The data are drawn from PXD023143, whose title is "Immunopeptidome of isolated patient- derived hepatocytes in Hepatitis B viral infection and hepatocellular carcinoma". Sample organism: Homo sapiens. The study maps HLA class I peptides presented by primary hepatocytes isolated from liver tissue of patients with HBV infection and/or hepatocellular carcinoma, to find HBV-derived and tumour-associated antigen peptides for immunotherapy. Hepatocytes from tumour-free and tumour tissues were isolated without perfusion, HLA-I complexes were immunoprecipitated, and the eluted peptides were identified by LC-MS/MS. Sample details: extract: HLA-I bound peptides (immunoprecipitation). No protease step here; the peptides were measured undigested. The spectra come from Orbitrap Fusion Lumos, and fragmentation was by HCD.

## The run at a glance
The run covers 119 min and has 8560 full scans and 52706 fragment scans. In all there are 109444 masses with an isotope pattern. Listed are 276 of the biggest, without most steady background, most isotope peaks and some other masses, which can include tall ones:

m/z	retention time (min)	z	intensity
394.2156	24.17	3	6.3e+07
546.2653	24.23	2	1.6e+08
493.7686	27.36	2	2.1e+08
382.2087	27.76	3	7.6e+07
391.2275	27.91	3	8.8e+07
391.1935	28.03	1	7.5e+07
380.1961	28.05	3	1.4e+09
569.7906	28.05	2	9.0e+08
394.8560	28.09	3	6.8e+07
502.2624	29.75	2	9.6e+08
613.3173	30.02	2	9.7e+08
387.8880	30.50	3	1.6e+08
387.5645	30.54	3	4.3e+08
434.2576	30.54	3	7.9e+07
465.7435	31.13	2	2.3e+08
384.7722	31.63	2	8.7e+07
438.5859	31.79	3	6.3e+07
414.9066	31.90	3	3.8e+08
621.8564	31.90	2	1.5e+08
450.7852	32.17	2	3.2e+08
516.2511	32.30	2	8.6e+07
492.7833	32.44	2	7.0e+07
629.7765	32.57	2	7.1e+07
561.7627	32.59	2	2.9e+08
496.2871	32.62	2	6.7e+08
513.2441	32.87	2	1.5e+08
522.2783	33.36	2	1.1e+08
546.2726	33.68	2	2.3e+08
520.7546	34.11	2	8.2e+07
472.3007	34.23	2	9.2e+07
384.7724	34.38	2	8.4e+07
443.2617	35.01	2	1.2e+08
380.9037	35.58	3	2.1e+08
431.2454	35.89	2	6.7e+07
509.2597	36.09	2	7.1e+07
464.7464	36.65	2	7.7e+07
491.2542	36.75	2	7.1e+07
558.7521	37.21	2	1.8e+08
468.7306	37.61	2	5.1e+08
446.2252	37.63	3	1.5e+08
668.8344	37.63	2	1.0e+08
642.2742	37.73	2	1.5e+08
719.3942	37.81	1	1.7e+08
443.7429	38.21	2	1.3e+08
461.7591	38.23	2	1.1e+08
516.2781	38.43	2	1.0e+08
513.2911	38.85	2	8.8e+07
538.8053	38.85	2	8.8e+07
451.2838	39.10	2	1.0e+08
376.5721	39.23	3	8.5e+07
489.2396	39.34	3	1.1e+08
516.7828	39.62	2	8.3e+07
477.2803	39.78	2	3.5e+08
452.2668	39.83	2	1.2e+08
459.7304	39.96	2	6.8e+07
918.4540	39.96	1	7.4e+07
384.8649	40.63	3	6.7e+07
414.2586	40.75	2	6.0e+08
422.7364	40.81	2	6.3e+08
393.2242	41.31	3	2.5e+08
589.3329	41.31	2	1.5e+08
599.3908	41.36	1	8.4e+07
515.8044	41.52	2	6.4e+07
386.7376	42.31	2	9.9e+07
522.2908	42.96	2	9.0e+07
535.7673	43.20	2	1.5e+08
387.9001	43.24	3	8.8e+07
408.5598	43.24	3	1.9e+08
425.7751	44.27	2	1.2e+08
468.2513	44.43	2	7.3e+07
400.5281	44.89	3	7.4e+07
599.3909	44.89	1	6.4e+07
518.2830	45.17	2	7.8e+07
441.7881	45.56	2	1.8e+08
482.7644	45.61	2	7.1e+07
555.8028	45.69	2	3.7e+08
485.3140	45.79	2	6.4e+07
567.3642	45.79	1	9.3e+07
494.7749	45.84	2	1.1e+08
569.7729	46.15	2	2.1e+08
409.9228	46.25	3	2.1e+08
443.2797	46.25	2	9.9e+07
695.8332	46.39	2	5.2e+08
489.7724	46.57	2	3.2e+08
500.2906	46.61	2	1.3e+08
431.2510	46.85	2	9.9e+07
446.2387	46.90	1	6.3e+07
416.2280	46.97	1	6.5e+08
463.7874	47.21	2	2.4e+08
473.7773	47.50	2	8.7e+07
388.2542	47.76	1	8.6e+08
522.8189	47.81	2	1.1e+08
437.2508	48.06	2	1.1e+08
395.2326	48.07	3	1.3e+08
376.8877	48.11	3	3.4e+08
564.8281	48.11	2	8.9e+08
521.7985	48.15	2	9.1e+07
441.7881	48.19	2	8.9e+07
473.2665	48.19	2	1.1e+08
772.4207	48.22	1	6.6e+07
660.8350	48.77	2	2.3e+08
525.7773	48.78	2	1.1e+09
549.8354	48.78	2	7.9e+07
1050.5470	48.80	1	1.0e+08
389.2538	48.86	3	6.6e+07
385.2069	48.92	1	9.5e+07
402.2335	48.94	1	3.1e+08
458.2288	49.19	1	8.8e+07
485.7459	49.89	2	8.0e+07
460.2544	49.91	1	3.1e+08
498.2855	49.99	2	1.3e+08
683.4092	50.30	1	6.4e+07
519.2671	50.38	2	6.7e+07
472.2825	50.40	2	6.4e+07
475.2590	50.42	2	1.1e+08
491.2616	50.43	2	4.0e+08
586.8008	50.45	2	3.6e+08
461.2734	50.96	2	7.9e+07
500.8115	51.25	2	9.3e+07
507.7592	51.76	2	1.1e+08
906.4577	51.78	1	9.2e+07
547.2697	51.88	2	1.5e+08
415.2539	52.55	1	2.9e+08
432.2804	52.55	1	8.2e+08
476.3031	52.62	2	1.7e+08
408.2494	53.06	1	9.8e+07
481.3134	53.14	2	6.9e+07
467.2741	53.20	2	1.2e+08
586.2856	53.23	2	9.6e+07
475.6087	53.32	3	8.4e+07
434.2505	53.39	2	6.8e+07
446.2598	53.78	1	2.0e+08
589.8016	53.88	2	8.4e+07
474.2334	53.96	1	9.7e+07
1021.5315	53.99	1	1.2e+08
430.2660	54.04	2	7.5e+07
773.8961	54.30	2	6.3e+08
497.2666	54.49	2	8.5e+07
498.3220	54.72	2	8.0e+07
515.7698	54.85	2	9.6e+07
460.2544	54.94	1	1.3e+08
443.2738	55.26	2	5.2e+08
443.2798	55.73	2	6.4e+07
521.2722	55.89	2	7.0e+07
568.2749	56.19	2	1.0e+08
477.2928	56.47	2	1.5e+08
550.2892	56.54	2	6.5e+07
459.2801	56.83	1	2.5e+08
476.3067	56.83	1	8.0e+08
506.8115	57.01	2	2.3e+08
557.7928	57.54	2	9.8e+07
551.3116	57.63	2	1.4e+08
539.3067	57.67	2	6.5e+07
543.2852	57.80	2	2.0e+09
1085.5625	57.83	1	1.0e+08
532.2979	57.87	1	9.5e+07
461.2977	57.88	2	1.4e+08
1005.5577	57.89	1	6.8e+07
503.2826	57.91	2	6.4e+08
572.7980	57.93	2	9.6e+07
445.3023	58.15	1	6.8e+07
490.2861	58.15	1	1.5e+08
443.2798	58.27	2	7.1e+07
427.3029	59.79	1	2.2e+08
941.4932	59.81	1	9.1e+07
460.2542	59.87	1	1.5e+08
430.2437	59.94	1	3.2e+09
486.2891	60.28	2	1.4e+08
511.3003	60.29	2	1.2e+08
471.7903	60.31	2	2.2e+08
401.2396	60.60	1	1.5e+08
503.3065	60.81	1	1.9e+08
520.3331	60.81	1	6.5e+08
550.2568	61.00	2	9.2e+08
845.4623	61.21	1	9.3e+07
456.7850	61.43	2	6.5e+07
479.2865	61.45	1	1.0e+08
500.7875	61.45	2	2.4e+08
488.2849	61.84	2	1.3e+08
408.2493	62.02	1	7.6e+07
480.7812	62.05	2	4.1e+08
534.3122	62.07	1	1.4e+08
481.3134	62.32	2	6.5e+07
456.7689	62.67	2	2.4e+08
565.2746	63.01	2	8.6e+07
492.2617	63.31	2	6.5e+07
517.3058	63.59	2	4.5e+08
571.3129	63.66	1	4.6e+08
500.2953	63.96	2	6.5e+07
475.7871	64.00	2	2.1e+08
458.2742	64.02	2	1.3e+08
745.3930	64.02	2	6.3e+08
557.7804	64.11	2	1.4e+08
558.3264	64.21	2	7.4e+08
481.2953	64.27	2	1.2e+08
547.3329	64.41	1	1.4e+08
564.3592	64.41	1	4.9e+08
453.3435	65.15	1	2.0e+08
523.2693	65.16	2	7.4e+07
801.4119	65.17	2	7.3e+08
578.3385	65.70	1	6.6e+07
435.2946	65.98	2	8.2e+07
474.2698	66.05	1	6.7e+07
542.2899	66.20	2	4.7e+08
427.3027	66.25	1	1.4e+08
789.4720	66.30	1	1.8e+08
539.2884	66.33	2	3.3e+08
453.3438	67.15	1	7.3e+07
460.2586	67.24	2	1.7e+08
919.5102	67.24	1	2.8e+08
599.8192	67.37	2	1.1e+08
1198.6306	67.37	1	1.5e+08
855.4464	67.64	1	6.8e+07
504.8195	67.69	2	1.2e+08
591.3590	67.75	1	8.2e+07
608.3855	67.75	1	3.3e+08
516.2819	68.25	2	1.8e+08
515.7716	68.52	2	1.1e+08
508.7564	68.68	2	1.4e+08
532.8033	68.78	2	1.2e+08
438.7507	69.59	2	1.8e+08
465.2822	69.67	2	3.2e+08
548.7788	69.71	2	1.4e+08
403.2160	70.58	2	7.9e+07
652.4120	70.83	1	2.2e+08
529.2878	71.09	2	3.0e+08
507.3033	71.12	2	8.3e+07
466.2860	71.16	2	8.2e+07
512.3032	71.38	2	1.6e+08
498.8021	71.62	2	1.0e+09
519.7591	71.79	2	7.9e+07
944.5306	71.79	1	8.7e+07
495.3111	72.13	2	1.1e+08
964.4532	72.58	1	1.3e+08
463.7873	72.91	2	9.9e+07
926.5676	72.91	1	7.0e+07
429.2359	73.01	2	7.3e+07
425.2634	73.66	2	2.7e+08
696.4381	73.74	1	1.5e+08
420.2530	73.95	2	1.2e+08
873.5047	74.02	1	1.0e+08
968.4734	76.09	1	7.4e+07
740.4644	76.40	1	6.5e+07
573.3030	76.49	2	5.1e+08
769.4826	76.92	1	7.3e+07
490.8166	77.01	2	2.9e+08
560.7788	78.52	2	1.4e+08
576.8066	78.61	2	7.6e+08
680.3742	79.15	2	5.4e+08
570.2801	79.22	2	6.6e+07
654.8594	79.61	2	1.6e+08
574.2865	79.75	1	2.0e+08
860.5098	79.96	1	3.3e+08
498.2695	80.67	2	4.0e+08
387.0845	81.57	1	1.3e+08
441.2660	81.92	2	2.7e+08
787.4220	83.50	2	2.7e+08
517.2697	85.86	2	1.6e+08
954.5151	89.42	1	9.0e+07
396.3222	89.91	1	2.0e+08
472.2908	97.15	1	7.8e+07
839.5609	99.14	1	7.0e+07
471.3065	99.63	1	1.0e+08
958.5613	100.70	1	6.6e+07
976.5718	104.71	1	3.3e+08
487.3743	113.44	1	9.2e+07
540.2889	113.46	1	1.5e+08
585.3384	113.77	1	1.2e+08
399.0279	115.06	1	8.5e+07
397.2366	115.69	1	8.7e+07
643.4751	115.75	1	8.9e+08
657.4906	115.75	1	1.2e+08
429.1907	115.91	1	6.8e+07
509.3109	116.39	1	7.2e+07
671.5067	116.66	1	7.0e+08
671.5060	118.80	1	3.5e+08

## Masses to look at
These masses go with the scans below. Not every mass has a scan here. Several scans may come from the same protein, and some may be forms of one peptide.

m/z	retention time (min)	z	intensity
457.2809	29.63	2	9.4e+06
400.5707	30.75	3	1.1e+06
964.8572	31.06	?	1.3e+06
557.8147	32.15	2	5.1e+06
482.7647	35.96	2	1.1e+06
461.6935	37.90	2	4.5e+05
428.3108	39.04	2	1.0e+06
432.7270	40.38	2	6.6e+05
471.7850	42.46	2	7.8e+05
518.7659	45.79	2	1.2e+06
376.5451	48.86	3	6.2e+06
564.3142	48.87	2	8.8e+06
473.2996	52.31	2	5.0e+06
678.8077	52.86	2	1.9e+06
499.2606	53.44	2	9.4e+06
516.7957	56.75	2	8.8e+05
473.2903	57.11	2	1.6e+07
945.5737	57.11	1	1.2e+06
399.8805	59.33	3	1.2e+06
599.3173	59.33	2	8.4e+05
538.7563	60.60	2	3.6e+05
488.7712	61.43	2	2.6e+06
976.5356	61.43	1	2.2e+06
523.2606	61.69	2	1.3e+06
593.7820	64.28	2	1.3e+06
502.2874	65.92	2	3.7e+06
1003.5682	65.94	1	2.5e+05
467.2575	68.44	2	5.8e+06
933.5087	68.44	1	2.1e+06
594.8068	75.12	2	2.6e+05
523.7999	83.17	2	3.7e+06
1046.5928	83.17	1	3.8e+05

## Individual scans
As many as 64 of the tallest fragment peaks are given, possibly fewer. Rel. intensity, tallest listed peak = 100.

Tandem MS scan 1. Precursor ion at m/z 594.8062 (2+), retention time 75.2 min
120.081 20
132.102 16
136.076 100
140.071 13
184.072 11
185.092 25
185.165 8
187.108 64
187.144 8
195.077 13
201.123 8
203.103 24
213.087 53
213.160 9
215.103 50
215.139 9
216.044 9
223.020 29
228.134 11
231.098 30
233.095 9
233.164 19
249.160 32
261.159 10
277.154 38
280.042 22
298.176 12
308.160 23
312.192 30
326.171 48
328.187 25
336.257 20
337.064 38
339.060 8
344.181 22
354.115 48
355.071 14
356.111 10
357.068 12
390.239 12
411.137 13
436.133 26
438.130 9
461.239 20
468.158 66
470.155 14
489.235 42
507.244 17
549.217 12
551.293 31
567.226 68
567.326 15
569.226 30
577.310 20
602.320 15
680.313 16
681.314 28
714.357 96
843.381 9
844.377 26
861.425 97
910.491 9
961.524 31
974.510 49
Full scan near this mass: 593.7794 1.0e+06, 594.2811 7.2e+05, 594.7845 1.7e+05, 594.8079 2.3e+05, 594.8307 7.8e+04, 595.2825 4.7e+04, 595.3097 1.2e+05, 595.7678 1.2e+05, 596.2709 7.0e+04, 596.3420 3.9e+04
Assignments:
  136.076 Y immonium
  861.425 y(6)
  714.357 y(5)
  187.108 a(2)
  215.103 b(2)
  974.510 y(7)
  551.293 y(4)
  328.187 b(3)
  120.081 F immonium
Proposed sequence: DVLFYTFQR
How sure: very high

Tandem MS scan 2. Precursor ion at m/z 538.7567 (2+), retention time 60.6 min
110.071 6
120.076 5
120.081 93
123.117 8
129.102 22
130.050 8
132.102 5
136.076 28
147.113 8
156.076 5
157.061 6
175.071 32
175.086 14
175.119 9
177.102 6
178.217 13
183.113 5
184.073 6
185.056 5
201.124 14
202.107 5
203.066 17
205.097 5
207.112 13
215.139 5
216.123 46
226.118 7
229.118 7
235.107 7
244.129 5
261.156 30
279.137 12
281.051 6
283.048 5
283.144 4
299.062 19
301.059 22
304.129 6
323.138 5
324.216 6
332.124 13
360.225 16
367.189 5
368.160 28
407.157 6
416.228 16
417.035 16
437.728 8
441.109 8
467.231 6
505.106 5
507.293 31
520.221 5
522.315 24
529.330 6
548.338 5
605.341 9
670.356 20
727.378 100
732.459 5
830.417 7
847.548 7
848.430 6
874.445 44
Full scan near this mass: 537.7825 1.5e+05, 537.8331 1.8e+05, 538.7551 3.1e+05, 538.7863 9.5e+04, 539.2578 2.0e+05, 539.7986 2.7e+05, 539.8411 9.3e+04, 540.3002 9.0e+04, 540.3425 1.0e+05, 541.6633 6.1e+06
Assignments:
  727.378 y(6)
  120.081 F immonium
  874.445 y(7)
  175.071 a(2)
  507.293 y(4)
  261.156 y(2)
  368.160 internal FGY
  136.076 Y immonium
  129.102 y(1)-H2O
  670.356 y(5)
  203.066 b(2)
  360.225 y(3)
  332.124 b(3)-H2O
  207.112 internal SF-CO
  147.113 y(1)
  437.728 y(7)++
  235.107 internal SF
  407.157 b(4)
  467.231 internal GYFV
  177.102 internal FG-CO
  185.056 b(2)-H2O
  244.129 y(2)-NH3
  205.097 internal FG
Proposed sequence: DSFGYFVNK
How sure: very high

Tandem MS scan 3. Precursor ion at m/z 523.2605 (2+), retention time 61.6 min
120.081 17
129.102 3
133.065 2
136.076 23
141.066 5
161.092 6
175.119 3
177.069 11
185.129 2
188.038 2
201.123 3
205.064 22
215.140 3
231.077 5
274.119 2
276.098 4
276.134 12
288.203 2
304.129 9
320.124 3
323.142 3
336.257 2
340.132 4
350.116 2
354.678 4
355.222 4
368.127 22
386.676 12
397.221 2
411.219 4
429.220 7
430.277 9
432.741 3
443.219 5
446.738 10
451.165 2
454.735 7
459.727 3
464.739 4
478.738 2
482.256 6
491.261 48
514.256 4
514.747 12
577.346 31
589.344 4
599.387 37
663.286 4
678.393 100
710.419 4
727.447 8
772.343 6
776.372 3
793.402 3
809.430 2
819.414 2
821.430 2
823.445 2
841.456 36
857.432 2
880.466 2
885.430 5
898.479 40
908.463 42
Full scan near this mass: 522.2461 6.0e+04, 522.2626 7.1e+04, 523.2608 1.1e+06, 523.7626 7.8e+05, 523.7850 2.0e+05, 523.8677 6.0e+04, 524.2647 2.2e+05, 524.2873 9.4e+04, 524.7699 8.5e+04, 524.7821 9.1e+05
Assignments:
  678.393 y(6)
  491.261 precursor-CH4SO++
  898.479 y(8)
  841.456 y(7)
  577.346 y(5)
  136.076 Y immonium
  205.064 b(2)
  368.127 b(3)
  120.081 F immonium
  514.747 precursor-NH3++
  386.676 b(6)++
  177.069 a(2)
  304.129 b(3)-CH4SO
  430.277 y(4)
  161.092 y(2)
  772.343 b(6)
  141.066 b(2)-CH4SO
  443.219 b(7)++
  885.430 b(7)
  514.256 precursor-H2O++
  340.132 a(3)
  880.466 y(8)-H2O
  478.738 b(8)++
  821.430 b(7)-CH4SO
  350.116 b(3)-H2O
  185.129 internal LA
  857.432 a(7)
  451.165 b(4)-H2O
  823.445 y(7)-H2O
Proposed sequence: M(+15.99)GYTFRLAA
How sure: very high

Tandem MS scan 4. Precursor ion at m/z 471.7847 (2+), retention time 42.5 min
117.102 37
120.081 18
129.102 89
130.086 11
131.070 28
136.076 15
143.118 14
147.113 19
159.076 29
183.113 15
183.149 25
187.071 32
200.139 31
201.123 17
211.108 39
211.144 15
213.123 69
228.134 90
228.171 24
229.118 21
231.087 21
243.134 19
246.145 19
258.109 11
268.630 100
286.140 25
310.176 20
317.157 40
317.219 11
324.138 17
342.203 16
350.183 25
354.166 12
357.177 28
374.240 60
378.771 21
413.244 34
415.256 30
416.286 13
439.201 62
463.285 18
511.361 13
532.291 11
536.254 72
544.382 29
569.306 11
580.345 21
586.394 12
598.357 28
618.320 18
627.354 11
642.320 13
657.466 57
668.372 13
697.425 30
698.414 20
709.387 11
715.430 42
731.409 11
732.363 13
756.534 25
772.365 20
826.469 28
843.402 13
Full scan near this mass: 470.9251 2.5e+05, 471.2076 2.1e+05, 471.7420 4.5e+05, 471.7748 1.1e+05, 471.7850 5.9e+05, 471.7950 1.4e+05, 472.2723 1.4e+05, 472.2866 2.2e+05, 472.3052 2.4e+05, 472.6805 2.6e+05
Assignments:
  228.134 b(2)
  374.240 y(3)
  715.430 y(6)
  211.108 b(2)-NH3
  413.244 b(7)++
  200.139 a(2)
  697.425 b(6)
  826.469 y(7)-NH3
  357.177 b(3)
  229.118 y(2)-NH3
  698.414 y(6)-NH3
  246.145 y(2)
  342.203 internal ELV
  586.394 y(5)
Proposed sequence: VQELVKQV
How sure: very high

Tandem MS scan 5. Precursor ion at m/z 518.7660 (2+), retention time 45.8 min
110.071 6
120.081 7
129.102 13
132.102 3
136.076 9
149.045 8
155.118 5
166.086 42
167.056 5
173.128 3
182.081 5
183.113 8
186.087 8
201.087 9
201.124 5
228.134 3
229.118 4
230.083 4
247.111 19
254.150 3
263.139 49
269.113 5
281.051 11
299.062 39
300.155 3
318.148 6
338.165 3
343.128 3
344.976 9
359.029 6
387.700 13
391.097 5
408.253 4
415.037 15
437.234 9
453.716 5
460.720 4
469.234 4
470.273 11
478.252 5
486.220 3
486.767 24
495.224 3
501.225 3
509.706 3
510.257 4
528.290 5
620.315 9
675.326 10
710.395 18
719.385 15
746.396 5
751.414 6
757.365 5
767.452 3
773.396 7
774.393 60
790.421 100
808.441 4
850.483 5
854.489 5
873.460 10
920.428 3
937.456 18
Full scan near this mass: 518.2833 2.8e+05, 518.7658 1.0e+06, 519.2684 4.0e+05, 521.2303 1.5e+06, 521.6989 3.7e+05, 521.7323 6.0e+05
Assignments:
  790.421 y(7)
  774.393 b(7)
  263.139 y(2)
  166.086 y(1)
  486.767 precursor-CH4SO++
  247.111 b(2)
  710.395 b(7)-CH4SO
  937.456 y(8)
  719.385 y(6)
  387.700 b(7)++
  873.460 y(8)-CH4SO
  620.315 y(5)
  437.234 y(8)-CH4SO++
  183.113 b(2)-CH4SO
  120.081 F immonium
  773.396 y(7)-NH3
  318.148 b(3)
  746.396 a(7)
  757.365 b(7)-NH3
  460.720 y(8)-NH3++
  510.257 precursor-NH3++
  469.234 y(8)++
  254.150 b(3)-CH4SO
  920.428 y(8)-NH3
Proposed sequence: VM(+15.99)AVRSNPF
How sure: very high

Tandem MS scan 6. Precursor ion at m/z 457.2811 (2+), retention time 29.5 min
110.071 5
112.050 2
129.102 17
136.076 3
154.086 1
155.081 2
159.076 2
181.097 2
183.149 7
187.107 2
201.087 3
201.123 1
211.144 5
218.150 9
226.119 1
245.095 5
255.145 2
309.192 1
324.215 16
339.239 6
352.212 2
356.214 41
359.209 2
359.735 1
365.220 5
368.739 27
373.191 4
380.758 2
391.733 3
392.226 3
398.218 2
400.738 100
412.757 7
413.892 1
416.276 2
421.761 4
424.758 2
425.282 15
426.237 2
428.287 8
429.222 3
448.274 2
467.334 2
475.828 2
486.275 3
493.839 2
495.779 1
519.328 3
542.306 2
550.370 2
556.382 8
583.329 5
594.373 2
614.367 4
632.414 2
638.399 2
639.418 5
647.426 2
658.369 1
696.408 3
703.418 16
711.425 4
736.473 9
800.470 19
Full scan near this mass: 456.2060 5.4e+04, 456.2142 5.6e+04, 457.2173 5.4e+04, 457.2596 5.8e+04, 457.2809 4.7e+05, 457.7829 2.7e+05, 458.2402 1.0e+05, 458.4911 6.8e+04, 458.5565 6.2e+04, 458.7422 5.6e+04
Assignments:
  400.738 y(7)++
  368.739 y(7)-CH4SO++
  800.470 y(7)
  703.418 y(6)
  425.282 precursor-CH4SO++
  736.473 y(7)-CH4SO
  218.150 y(2)
  556.382 y(5)
  428.287 y(4)
  183.149 a(2)
  412.757 b(7)++
  339.239 internal KPL
  245.095 internal PM(+15.99)
  211.144 b(2)
  639.418 y(6)-CH4SO
  583.329 b(5)
  373.191 internal PM(+15.99)K
  711.425 internal PM(+15.99)KPLK
  696.408 b(6)
  519.328 b(5)-CH4SO
  486.275 b(4)
  392.226 y(7)-NH3++
  448.274 precursor-H2O++
  352.212 y(6)++
  632.414 b(6)-CH4SO
  467.334 internal KPLK
  201.123 y(2)-NH3
Proposed sequence: LPM(+15.99)KPLKA
How sure: very high

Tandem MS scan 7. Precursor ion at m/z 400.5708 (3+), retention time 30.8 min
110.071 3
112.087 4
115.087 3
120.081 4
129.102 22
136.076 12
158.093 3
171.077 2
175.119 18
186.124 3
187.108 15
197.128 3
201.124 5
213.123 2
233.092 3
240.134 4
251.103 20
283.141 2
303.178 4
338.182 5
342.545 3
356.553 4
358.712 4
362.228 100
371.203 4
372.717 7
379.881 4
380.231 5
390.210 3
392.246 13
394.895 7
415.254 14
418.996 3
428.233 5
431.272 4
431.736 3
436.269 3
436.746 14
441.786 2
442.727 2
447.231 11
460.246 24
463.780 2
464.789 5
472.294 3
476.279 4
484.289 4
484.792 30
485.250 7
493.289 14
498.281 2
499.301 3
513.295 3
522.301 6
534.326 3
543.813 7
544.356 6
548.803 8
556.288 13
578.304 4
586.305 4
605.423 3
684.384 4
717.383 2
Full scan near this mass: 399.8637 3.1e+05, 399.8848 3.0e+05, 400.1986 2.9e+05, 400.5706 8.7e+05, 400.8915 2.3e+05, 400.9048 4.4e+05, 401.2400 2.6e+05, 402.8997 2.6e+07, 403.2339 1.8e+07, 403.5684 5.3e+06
Assignments:
  362.228 y(9)+++
  484.792 y(8)-NH3++
  175.119 y(1)
  187.108 a(2)
  415.254 y(7)++
  447.231 y(4)
  394.895 precursor-NH3+++
  358.712 y(6)++
  586.305 y(5)-NH3
  112.087 R-NH3 immonium
  484.289 b(4)
  303.178 y(2)
  371.203 b(3)
  534.326 y(9)-NH3++
  513.295 b(9)++
  158.093 y(1)-NH3
  390.210 y(3)
Proposed sequence: DVRILRGSQR
How sure: very high

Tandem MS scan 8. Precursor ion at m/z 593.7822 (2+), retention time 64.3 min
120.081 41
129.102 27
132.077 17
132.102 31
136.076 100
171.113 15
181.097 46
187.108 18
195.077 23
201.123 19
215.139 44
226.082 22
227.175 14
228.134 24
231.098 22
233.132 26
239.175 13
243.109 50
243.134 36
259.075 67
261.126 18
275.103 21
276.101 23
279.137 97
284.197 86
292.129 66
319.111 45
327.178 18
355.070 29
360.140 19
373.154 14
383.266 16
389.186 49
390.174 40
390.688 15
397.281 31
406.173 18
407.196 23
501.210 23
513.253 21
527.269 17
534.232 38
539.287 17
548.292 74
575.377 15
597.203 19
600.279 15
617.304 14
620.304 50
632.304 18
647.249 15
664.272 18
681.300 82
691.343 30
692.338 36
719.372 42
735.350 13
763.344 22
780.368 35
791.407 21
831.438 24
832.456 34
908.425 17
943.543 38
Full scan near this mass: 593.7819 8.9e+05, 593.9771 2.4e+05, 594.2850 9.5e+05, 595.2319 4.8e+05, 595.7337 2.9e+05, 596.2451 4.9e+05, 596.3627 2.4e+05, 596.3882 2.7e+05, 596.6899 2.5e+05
Assignments:
  136.076 Y immonium
  279.137 y(2)
  681.300 b(5)
  292.129 b(2)
  389.186 y(3)-H2O
  215.139 y(2)-CH4SO
  120.081 F immonium
  390.174 internal NQF
  534.232 b(4)
  780.368 b(6)
  132.102 y(1)
  831.438 y(7)-CH4SO
  407.196 y(3)
  763.344 b(6)-NH3
  275.103 b(2)-NH3
  664.272 b(5)-NH3
  406.173 b(3)
  261.126 y(2)-H2O
  908.425 b(7)
Proposed sequence: YQNQFVQM(+15.99)I
How sure: very high

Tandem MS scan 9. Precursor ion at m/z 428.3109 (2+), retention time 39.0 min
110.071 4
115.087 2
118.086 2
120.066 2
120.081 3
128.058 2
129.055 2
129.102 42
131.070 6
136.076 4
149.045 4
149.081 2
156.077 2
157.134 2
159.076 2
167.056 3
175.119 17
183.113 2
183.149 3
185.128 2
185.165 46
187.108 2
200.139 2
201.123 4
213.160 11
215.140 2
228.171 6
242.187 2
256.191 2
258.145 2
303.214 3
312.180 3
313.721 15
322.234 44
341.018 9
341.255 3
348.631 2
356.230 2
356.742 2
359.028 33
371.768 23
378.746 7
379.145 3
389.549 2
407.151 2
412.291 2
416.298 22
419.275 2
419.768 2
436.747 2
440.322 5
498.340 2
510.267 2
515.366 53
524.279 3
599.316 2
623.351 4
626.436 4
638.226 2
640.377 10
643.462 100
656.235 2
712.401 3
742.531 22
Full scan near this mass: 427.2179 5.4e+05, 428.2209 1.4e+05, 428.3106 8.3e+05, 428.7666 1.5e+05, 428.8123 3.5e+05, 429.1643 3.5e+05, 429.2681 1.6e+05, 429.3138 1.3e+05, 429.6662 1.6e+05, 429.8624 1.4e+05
Assignments:
  643.462 y(5)
  515.366 y(4)
  185.165 a(2)
  322.234 y(5)++
  371.768 y(6)++
  416.298 y(3)
  742.531 y(6)
  175.119 y(1)
  313.721 y(5)-NH3++
  213.160 b(2)
  228.171 internal VK
  440.322 b(4)
  626.436 y(5)-NH3
  303.214 y(2)
  341.255 b(3)
  498.340 y(4)-NH3
  242.187 internal IK
Proposed sequence: IVKVIKR
How sure: high

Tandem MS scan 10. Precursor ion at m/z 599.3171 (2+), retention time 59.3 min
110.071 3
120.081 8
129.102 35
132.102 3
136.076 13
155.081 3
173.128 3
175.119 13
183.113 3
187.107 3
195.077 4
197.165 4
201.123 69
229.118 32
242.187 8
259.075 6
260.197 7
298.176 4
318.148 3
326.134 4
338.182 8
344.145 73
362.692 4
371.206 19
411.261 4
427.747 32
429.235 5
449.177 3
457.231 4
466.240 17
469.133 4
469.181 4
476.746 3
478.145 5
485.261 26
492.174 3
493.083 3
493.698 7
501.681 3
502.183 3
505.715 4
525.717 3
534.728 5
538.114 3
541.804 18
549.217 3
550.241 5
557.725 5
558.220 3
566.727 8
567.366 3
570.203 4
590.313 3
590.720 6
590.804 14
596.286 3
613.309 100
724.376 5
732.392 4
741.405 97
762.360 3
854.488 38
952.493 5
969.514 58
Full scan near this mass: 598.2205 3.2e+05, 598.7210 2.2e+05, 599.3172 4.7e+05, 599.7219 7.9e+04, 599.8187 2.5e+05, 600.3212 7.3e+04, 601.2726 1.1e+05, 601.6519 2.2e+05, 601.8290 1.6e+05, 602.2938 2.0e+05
Assignments:
  613.309 y(4)
  741.405 y(5)
  344.145 b(3)
  201.123 a(2)
  969.514 y(7)
  854.488 y(6)
  229.118 b(2)
  427.747 y(6)++
  485.261 y(7)++
  371.206 y(5)++
  541.804 y(8)++
  466.240 y(3)
  590.804 precursor-NH3++
  136.076 Y immonium
  175.119 y(1)
  338.182 y(2)
  242.187 internal IK
  120.081 F immonium
  724.376 y(5)-NH3
  952.493 y(7)-NH3
  429.235 a(4)
  457.231 b(4)
  362.692 y(5)-NH3++
  732.392 b(6)
  326.134 b(3)-H2O
  476.746 y(7)-NH3++
  590.313 precursor-H2O++
  596.286 y(4)-NH3
Proposed sequence: DLDIKFQYR
How sure: very high

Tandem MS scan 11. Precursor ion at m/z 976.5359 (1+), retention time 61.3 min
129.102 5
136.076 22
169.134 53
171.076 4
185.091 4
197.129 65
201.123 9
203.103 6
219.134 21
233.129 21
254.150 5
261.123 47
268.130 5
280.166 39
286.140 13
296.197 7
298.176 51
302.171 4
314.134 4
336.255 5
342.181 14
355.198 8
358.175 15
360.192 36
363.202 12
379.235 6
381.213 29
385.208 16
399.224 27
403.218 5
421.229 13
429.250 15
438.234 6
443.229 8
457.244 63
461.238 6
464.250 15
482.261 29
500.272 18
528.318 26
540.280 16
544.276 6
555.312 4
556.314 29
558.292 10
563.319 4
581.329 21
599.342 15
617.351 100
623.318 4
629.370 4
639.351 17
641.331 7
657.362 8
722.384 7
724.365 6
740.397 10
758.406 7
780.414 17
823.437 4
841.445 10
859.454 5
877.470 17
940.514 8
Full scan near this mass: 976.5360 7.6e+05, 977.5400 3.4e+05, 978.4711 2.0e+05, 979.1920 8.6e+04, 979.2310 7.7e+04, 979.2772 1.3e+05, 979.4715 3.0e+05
Assignments:
  617.351 y(6)
  197.129 b(2)
  457.244 b(4)
  169.134 a(2)
  298.176 internal PVT
  261.123 internal PY
  280.166 internal PVT-H2O
  360.192 b(3)
  556.314 b(5)
  399.224 internal PVTT
  528.318 a(5)
  136.076 Y immonium
  219.134 y(2)
  233.129 internal PY-CO
  500.272 internal PVTTT
  877.470 y(8)
  780.414 y(7)
  639.351 b(6)-H2O
  358.175 internal PYP
  599.342 y(6)-H2O
  429.250 a(4)
  421.229 y(4)
  558.292 internal PYPVT
  841.445 b(8)-H2O
  740.397 b(7)-H2O
  201.123 y(2)-H2O
  657.362 b(6)
  758.406 b(7)
  461.238 internal YPVT
  203.103 internal TT
  859.454 b(8)
  403.218 y(4)-H2O
  629.370 a(6)
  185.091 internal TT-H2O
  302.171 y(3)-H2O
Proposed sequence: VPYPVTTTV
How sure: very high

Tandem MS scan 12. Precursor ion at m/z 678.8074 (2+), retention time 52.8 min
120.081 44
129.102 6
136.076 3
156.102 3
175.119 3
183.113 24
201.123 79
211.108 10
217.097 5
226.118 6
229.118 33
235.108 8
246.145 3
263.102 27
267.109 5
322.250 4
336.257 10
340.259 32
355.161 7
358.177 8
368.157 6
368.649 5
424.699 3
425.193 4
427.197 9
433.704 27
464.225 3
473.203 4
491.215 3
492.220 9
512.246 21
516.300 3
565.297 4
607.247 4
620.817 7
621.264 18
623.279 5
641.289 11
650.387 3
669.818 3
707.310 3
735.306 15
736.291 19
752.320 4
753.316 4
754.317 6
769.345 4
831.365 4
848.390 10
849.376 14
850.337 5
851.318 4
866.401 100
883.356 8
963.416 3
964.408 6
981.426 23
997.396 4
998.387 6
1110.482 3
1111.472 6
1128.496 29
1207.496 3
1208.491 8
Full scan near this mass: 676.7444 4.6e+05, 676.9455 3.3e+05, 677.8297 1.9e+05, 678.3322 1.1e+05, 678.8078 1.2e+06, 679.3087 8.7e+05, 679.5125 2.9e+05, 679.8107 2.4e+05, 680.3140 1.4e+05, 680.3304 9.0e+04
Assignments:
  866.401 y(7)
  201.123 a(2)
  120.081 F immonium
  229.118 b(2)
  1128.496 y(9)
  263.102 internal FD
  433.704 y(7)++
  981.426 y(8)
  512.246 y(4)
  621.264 internal PQEHE
  735.306 internal PQEHEN
  849.376 y(7)-NH3
  641.289 y(5)
  211.108 b(2)-H2O
  848.390 y(7)-H2O
  492.220 internal PQEH
  235.108 internal FD-CO
  1208.491 b(10)-NH3
  358.177 b(3)-H2O
  355.161 internal PQE
  1111.472 b(9)
  964.408 b(8)-H2O
  226.118 internal PQ
  267.109 internal EH
  623.279 y(5)-H2O
  752.320 y(6)-NH3
  425.193 y(7)-NH3++
  473.203 b(4)-H2O
  769.345 y(6)
  424.699 y(7)-H2O++
  1110.482 y(9)-H2O
  246.145 y(2)
  963.416 y(8)-H2O
  1207.496 b(10)-H2O
  491.215 b(4)
Proposed sequence: EVFDPQEHENI
How sure: very high

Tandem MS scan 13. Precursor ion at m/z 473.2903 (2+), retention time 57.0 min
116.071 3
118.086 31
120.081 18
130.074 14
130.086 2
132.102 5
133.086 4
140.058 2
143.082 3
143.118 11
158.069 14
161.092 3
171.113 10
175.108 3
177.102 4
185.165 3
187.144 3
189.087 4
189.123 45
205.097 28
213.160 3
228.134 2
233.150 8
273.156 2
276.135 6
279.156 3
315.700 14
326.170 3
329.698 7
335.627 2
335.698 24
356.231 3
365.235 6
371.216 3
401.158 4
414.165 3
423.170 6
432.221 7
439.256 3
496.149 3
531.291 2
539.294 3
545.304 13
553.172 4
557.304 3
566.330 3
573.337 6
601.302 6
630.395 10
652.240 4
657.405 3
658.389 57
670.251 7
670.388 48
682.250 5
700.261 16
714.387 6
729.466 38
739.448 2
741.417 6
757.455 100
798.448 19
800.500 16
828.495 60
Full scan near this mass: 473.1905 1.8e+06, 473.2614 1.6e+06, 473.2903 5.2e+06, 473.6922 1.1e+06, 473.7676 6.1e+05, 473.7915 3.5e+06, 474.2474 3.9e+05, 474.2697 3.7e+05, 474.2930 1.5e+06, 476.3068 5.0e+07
Assignments:
  757.455 b(7)
  828.495 b(8)
  658.389 b(6)
  189.123 y(2)
  729.466 a(7)
  118.086 y(1)
  800.500 a(8)
  545.304 b(5)
  171.113 y(2)-H2O
  630.395 a(6)
  432.221 b(4)
  329.698 b(6)++
  189.087 b(2)
  161.092 a(2)
  213.160 internal LV
  185.165 internal LV-CO
  739.448 b(7)-H2O
  273.156 b(5)++
Proposed sequence: STSRILVAV
How sure: high

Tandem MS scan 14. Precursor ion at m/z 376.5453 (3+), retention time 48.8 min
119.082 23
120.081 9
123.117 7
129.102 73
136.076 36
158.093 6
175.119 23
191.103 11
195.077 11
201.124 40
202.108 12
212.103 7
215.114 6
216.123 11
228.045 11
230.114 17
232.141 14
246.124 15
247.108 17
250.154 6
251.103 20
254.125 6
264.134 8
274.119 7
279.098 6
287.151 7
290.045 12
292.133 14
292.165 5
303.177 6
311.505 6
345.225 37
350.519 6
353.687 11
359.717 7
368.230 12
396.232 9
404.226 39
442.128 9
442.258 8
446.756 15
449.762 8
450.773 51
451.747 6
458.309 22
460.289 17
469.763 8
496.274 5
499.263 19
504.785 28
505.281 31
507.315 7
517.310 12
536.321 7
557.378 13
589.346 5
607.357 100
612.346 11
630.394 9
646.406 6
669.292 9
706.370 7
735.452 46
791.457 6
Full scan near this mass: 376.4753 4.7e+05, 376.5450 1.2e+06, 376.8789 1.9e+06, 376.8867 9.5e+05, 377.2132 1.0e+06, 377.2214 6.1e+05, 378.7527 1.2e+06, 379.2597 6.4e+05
Assignments:
  607.357 y(5)
  735.452 y(6)
  136.076 Y immonium
  505.281 y(8)-NH3++
  504.785 y(8)-H2O++
  460.289 y(4)
  230.114 b(2)
  368.230 y(6)++
  191.103 y(2)
  120.081 F immonium
  449.762 y(7)++
  212.103 b(2)-H2O
  359.717 y(6)-NH3++
  589.346 y(5)-H2O
Proposed sequence: TQYKFRLTA
How sure: very high

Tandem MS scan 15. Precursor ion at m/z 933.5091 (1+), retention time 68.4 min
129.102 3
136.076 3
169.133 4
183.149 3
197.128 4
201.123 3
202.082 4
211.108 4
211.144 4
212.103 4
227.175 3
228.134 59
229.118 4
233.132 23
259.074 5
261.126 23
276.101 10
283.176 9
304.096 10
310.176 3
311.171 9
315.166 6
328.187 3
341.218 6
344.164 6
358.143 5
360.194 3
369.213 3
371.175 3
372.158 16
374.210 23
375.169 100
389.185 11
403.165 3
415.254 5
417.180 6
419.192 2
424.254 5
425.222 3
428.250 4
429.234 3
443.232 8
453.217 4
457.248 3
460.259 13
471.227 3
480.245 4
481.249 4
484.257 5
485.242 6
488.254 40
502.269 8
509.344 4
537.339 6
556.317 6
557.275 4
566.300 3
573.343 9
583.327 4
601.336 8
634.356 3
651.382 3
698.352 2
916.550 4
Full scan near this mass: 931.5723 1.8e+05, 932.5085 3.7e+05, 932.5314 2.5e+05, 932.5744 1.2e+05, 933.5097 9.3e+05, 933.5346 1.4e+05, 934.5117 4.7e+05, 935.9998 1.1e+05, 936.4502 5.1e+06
Assignments:
  375.169 b(3)
  228.134 b(2)
  488.254 b(4)
  374.210 internal M(+15.99)IL
  460.259 a(4)
  389.185 internal QM(+15.99)I
  311.171 b(3)-CH4SO
  573.343 a(5)
  502.269 internal QM(+15.99)IL
  601.336 b(5)
  341.218 internal ILN
  537.339 b(5)-CH4SO
  315.166 y(3)-H2O
  424.254 b(4)-CH4SO
  583.327 b(5)-H2O
  428.250 y(4)-H2O
  651.382 b(6)-CH4SO
  429.234 y(4)-NH3
  201.123 y(2)-H2O
  471.227 b(4)-NH3
  698.352 b(6)-NH3
Proposed sequence: VQM(+15.99)ILNSL
How sure: very high

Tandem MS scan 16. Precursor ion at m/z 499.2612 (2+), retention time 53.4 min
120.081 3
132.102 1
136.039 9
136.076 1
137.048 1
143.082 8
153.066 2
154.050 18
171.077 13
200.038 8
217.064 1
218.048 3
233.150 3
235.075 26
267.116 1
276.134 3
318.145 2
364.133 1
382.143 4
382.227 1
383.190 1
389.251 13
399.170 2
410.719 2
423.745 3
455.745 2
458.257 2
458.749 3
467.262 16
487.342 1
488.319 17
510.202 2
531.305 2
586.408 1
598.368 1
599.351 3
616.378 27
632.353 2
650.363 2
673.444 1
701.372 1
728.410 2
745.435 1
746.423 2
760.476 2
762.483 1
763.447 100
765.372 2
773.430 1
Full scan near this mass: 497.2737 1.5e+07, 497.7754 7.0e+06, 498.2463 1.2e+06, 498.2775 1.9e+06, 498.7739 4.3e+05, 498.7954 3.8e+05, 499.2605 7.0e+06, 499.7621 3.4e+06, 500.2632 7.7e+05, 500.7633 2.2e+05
Assignments:
  763.447 y(6)
  616.378 y(5)
  235.075 b(2)
  488.319 y(4)
  467.262 precursor-CH4SO++
  171.077 b(2)-CH4SO
  389.251 y(3)
  382.143 b(3)
  423.745 y(7)-CH4SO++
  599.351 y(5)-NH3
  276.134 internal FQ
  120.081 F immonium
  233.150 y(2)
  531.305 internal FQVR
  746.423 y(6)-NH3
  318.145 b(3)-CH4SO
  510.202 b(4)
  455.745 y(7)++
  765.372 b(6)
  598.368 y(5)-H2O
  383.190 b(6)++
  745.435 y(6)-H2O
  382.227 y(6)++
  132.102 y(1)
  364.133 b(3)-H2O
  217.064 b(2)-H2O
  701.372 b(6)-CH4SO
Proposed sequence: SM(+15.99)FQVRTL
How sure: very high

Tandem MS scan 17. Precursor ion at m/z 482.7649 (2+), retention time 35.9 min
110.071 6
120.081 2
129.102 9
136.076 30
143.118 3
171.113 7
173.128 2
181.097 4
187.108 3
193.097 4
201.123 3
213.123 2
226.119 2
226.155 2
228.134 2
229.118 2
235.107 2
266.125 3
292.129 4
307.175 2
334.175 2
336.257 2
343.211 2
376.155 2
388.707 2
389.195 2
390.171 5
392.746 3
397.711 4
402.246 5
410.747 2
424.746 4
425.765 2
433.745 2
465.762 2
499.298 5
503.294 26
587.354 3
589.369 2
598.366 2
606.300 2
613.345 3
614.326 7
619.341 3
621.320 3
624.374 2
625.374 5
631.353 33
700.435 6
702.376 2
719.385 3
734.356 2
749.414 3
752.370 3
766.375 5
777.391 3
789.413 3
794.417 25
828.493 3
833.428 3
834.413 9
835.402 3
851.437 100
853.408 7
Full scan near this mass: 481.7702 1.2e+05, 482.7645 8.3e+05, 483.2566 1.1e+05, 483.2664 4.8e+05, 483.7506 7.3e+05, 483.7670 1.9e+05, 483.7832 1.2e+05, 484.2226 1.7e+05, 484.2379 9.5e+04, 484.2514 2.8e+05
Assignments:
  851.437 y(7)
  631.353 y(5)
  136.076 Y immonium
  503.294 y(4)
  794.417 y(6)
  834.413 y(7)-NH3
  171.113 b(2)
  614.326 y(5)-NH3
  402.246 y(3)
  397.711 y(6)++
  292.129 internal YQ
  143.118 a(2)
  719.385 b(6)
  613.345 y(5)-H2O
  777.391 y(6)-NH3
  833.428 y(7)-H2O
  334.175 b(3)
  388.707 y(6)-H2O++
  389.195 y(6)-NH3++
  229.118 y(2)-NH3
  228.134 y(2)-H2O
  307.175 y(5)-H2O++
Proposed sequence: IGYQTRQV
How sure: very high

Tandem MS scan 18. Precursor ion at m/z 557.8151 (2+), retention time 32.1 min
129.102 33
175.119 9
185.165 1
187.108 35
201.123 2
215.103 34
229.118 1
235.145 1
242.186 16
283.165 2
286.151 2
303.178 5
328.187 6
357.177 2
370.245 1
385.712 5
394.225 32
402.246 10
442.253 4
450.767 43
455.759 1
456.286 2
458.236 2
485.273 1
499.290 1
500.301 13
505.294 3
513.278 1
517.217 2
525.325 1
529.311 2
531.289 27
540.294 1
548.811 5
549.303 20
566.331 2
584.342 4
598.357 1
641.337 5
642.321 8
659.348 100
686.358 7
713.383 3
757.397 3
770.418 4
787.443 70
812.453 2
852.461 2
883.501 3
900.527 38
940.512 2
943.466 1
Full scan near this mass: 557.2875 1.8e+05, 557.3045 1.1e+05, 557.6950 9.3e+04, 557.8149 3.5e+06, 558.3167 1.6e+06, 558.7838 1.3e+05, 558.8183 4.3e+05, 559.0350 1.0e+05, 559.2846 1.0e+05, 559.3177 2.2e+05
Assignments:
  659.348 y(5)
  787.443 y(6)
  450.767 y(7)++
  900.527 y(7)
  187.108 a(2)
  215.103 b(2)
  394.225 y(6)++
  531.289 y(4)
  549.303 precursor-NH3++
  242.186 internal LK
  500.301 y(8)++
  402.246 y(3)
  175.119 y(1)
  642.321 y(5)-NH3
  328.187 b(3)
  385.712 y(6)-NH3++
  548.811 precursor-H2O++
  641.337 y(5)-H2O
  303.178 y(2)
  584.342 b(5)
  442.253 y(7)-NH3++
  770.418 y(6)-NH3
  713.383 b(6)
  883.501 y(7)-NH3
  566.331 b(5)-H2O
  357.177 internal QEV
  201.123 internal EV-CO
  812.453 b(7)
  286.151 y(2)-NH3
  940.512 b(8)
  456.286 b(4)
  370.245 internal LKQ
  513.278 y(4)-H2O
  229.118 internal EV
  485.273 internal KQEV
  499.290 internal LKQE
Proposed sequence: DVLKQEVQR
How sure: very high

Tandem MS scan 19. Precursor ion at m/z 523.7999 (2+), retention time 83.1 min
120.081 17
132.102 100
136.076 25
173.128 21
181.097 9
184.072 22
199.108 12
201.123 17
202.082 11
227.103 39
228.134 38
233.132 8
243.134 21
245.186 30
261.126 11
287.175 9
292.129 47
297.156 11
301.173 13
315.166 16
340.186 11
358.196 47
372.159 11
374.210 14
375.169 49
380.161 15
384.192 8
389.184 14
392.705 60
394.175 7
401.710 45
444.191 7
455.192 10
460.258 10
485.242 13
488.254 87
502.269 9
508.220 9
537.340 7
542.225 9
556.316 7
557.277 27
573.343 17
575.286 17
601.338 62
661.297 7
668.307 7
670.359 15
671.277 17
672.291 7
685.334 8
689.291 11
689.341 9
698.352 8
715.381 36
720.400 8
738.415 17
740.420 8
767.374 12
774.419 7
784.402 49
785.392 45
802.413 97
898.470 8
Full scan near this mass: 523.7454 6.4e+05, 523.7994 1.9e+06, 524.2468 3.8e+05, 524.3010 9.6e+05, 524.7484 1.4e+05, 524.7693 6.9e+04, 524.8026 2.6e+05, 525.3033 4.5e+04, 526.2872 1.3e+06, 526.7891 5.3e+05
Against scan 15, the neutral mass is about 113.08 Da heavier. Recurring here: scan 15's b(2), b(3), b(4) and b(5).
Assignments:
  132.102 y(1)
  802.413 b(7)
  488.254 b(4)
  601.338 b(5)
  784.402 b(7)-H2O
  375.169 b(3)
  785.392 b(7)-NH3
  228.134 b(2)
  715.381 b(6)
  245.186 y(2)
  184.072 internal NS-H2O
  173.128 internal SL-CO
  573.343 a(5)
  201.123 internal SL
  738.415 b(7)-CH4SO
  315.166 internal LNS
  389.184 internal QM(+15.99)I
  374.210 internal M(+15.99)IL
  261.126 internal M(+15.99)I
  297.156 internal LNS-H2O
  202.082 internal NS
  460.258 a(4)
  502.269 internal QM(+15.99)IL
  233.132 internal M(+15.99)I-CO
  698.352 b(6)-NH3
  898.470 b(8)-NH3
  537.340 b(5)-CH4SO
  774.419 a(7)
Proposed sequence: VQM(+15.99)ILNSLI
How sure: very high

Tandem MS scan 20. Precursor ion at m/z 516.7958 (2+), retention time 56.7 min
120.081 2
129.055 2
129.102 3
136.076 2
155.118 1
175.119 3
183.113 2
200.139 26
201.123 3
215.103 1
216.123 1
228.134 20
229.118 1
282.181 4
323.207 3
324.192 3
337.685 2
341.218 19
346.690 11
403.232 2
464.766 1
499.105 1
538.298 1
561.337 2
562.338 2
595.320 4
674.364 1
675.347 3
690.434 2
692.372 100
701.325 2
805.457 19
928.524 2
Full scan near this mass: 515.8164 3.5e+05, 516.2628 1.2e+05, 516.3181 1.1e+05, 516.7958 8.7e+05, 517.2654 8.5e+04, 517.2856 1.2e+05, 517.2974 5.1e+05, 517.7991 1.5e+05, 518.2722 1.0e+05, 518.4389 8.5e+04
Assignments:
  692.372 y(6)
  200.139 a(2)
  228.134 b(2)
  805.457 y(7)
  341.218 b(3)
  346.690 y(6)++
  595.320 y(5)
  323.207 b(3)-H2O
  201.123 internal TV
  175.119 y(1)
  324.192 b(3)-NH3
  675.347 y(6)-NH3
  183.113 internal TV-H2O
  403.232 y(7)++
  136.076 Y immonium
  337.685 y(6)-H2O++
  674.364 y(6)-H2O
  538.298 y(4)
Proposed sequence: NLLPGTVYR
How sure: high

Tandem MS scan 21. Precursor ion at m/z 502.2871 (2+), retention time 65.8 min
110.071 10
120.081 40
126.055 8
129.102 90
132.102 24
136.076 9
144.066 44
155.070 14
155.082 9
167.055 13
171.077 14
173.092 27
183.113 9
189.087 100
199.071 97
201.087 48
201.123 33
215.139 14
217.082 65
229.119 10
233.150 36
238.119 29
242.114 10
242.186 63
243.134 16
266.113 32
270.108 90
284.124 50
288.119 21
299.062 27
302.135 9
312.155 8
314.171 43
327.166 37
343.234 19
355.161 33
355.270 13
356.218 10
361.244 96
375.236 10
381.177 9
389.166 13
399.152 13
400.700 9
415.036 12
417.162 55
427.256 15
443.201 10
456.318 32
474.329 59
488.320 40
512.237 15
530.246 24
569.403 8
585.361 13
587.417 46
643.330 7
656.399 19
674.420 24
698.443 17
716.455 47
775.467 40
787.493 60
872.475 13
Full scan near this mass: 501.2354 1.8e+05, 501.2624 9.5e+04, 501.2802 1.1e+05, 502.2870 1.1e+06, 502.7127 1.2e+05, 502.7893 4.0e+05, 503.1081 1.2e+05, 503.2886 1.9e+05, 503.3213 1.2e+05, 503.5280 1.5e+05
Assignments:
  189.087 a(2)
  199.071 b(2)-H2O
  361.244 y(3)
  270.108 b(3)-H2O
  217.082 b(2)
  242.186 internal IK
  787.493 y(7)
  474.329 y(4)
  417.162 b(4)
  284.124 internal TAE-H2O
  201.087 internal AE
  716.455 y(6)
  587.417 y(5)
  314.171 internal AEI
  233.150 y(2)
  456.318 y(4)-H2O
  173.092 internal TA
  530.246 b(5)
  132.102 y(1)
  288.119 b(3)
  343.234 y(3)-H2O
  698.443 y(6)-H2O
  243.134 internal EI
  427.256 internal AEII
  512.237 b(5)-H2O
  215.139 y(2)-H2O
  399.152 b(4)-H2O
  872.475 b(8)
  355.270 internal IIK
  389.166 a(4)
  356.218 internal EII
  155.082 internal TA-H2O
  302.135 internal TAE
  569.403 y(5)-H2O
  643.330 b(6)
Proposed sequence: DTAEIIKTL
How sure: very high

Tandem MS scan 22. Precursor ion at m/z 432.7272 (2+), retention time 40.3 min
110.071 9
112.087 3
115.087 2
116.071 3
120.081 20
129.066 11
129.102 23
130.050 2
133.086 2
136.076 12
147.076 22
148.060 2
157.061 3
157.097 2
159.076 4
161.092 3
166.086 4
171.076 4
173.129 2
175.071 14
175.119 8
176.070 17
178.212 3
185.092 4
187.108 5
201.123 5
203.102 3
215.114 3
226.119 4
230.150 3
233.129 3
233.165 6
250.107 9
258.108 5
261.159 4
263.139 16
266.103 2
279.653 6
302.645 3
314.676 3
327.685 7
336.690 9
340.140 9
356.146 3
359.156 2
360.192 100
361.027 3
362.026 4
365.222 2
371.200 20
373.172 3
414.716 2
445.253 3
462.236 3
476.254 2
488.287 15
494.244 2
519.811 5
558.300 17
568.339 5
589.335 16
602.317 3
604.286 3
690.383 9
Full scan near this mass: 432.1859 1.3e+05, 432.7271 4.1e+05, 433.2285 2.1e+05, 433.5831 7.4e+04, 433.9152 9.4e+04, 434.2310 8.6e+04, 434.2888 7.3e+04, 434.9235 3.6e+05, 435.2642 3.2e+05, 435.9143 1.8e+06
Assignments:
  360.192 y(3)
  147.076 a(2)
  120.081 F immonium
  263.139 y(2)
  589.335 y(5)
  488.287 y(4)
  175.071 b(2)
  690.383 y(6)
  336.690 y(6)-H2O++
  258.108 b(3)-H2O
  166.086 y(1)
  185.092 internal TT-H2O
  157.061 b(2)-H2O
  602.317 b(6)
  230.150 internal TK
  203.102 internal TT
  359.156 b(4)-H2O
Proposed sequence: SSTTKPPF
How sure: very high

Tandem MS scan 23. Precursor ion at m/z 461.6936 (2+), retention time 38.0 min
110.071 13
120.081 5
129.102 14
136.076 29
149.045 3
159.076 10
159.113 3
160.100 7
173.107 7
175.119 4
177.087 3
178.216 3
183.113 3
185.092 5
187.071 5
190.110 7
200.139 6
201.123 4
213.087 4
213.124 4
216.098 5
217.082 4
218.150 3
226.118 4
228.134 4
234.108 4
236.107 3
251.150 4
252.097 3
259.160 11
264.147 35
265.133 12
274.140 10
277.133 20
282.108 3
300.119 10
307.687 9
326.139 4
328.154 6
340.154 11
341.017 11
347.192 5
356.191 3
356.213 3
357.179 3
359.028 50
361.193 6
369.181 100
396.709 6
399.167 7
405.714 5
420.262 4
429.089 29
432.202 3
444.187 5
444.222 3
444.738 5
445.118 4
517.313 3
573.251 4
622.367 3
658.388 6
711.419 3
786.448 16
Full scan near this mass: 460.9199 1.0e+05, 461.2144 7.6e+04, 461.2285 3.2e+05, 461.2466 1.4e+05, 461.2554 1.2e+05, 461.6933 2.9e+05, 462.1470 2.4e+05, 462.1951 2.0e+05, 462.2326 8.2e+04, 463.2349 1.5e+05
Assignments:
  136.076 Y immonium
  274.140 y(3)
  159.076 a(2)
  187.071 b(2)
  573.251 y(6)
  177.087 y(2)
Proposed sequence: DAYPDSPSA
How sure: low

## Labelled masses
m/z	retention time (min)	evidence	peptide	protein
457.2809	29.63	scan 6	LPM(+15.99)KPLKA	BCR (or a close relative)
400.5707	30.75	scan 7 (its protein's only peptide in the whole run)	DVRILRGSQR	L3MBTL3 (rests on one peptide)
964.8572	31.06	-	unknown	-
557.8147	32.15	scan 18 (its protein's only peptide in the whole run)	DVLKQEVQR	SHPK (rests on one peptide)
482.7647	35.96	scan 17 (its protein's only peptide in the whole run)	IGYQTRQV	THSD7B (rests on one peptide)
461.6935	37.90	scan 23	DAYPDSPSA (only a guess)	FNDC3B, if the peptide is right
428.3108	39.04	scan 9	IVKVIKR	-
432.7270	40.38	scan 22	SSTTKPPF	HRG
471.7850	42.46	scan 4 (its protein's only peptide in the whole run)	VQELVKQV	ARMC6 (rests on one peptide)
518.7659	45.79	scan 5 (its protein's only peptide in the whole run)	VM(+15.99)AVRSNPF	LINC02915 (rests on one peptide)
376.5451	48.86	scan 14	TQYKFRLTA	FNDC3B
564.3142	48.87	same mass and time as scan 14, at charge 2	TQYKFRLTA	FNDC3B
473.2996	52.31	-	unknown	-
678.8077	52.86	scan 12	EVFDPQEHENI	HRG
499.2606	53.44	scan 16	SM(+15.99)FQVRTL	CD36
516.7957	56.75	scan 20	NLLPGTVYR	FNDC3B
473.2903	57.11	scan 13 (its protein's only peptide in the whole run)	STSRILVAV	PSMD12 (rests on one peptide)
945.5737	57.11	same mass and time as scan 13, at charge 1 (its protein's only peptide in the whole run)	STSRILVAV	PSMD12 (rests on one peptide)
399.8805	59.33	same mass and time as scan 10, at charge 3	DLDIKFQYR	IRF6
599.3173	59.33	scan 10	DLDIKFQYR	IRF6
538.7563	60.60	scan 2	DSFGYFVNK	BCR
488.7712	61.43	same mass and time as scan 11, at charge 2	VPYPVTTTV	CD36
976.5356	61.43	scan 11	VPYPVTTTV	CD36
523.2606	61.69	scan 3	M(+15.99)GYTFRLAA	FNDC3B
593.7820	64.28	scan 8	YQNQFVQM(+15.99)I	CD36
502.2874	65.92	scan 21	DTAEIIKTL	KGD4
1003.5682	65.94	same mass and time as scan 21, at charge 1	DTAEIIKTL	KGD4
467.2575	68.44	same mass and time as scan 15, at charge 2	VQM(+15.99)ILNSL	CD36
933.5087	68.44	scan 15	VQM(+15.99)ILNSL	CD36
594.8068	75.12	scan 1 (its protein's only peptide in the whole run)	DVLFYTFQR	PREPL (rests on one peptide)
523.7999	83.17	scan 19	VQM(+15.99)ILNSLI	CD36
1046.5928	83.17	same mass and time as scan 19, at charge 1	VQM(+15.99)ILNSLI	CD36

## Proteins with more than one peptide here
- Scans 2 and 6: 2 peptides of Breakpoint cluster region protein (BCR, P11274). These scans cover residues 522-529 and 936-944 of its 1271 residues. 1 of the peptides could also come from a close relative.
- Scans 3, 14 and 20: 3 peptides of Fibronectin type III domain-containing protein 3B (FNDC3B, Q53EP0). These scans cover residues 445-453, 542-550 and 732-740 of its 1204 residues. Scan 23 may belong here too.
- Scans 8, 11, 15, 16 and 19: 5 peptides of Platelet glycoprotein 4 (CD36, P16671). These scans cover residues 149-162, 168-175 and 190-198 of its 472 residues.
- Scans 12 and 22: 2 peptides of Histidine-rich glycoprotein (HRG, P04196). These scans cover residues 242-252 and 271-278 of its 525 residues.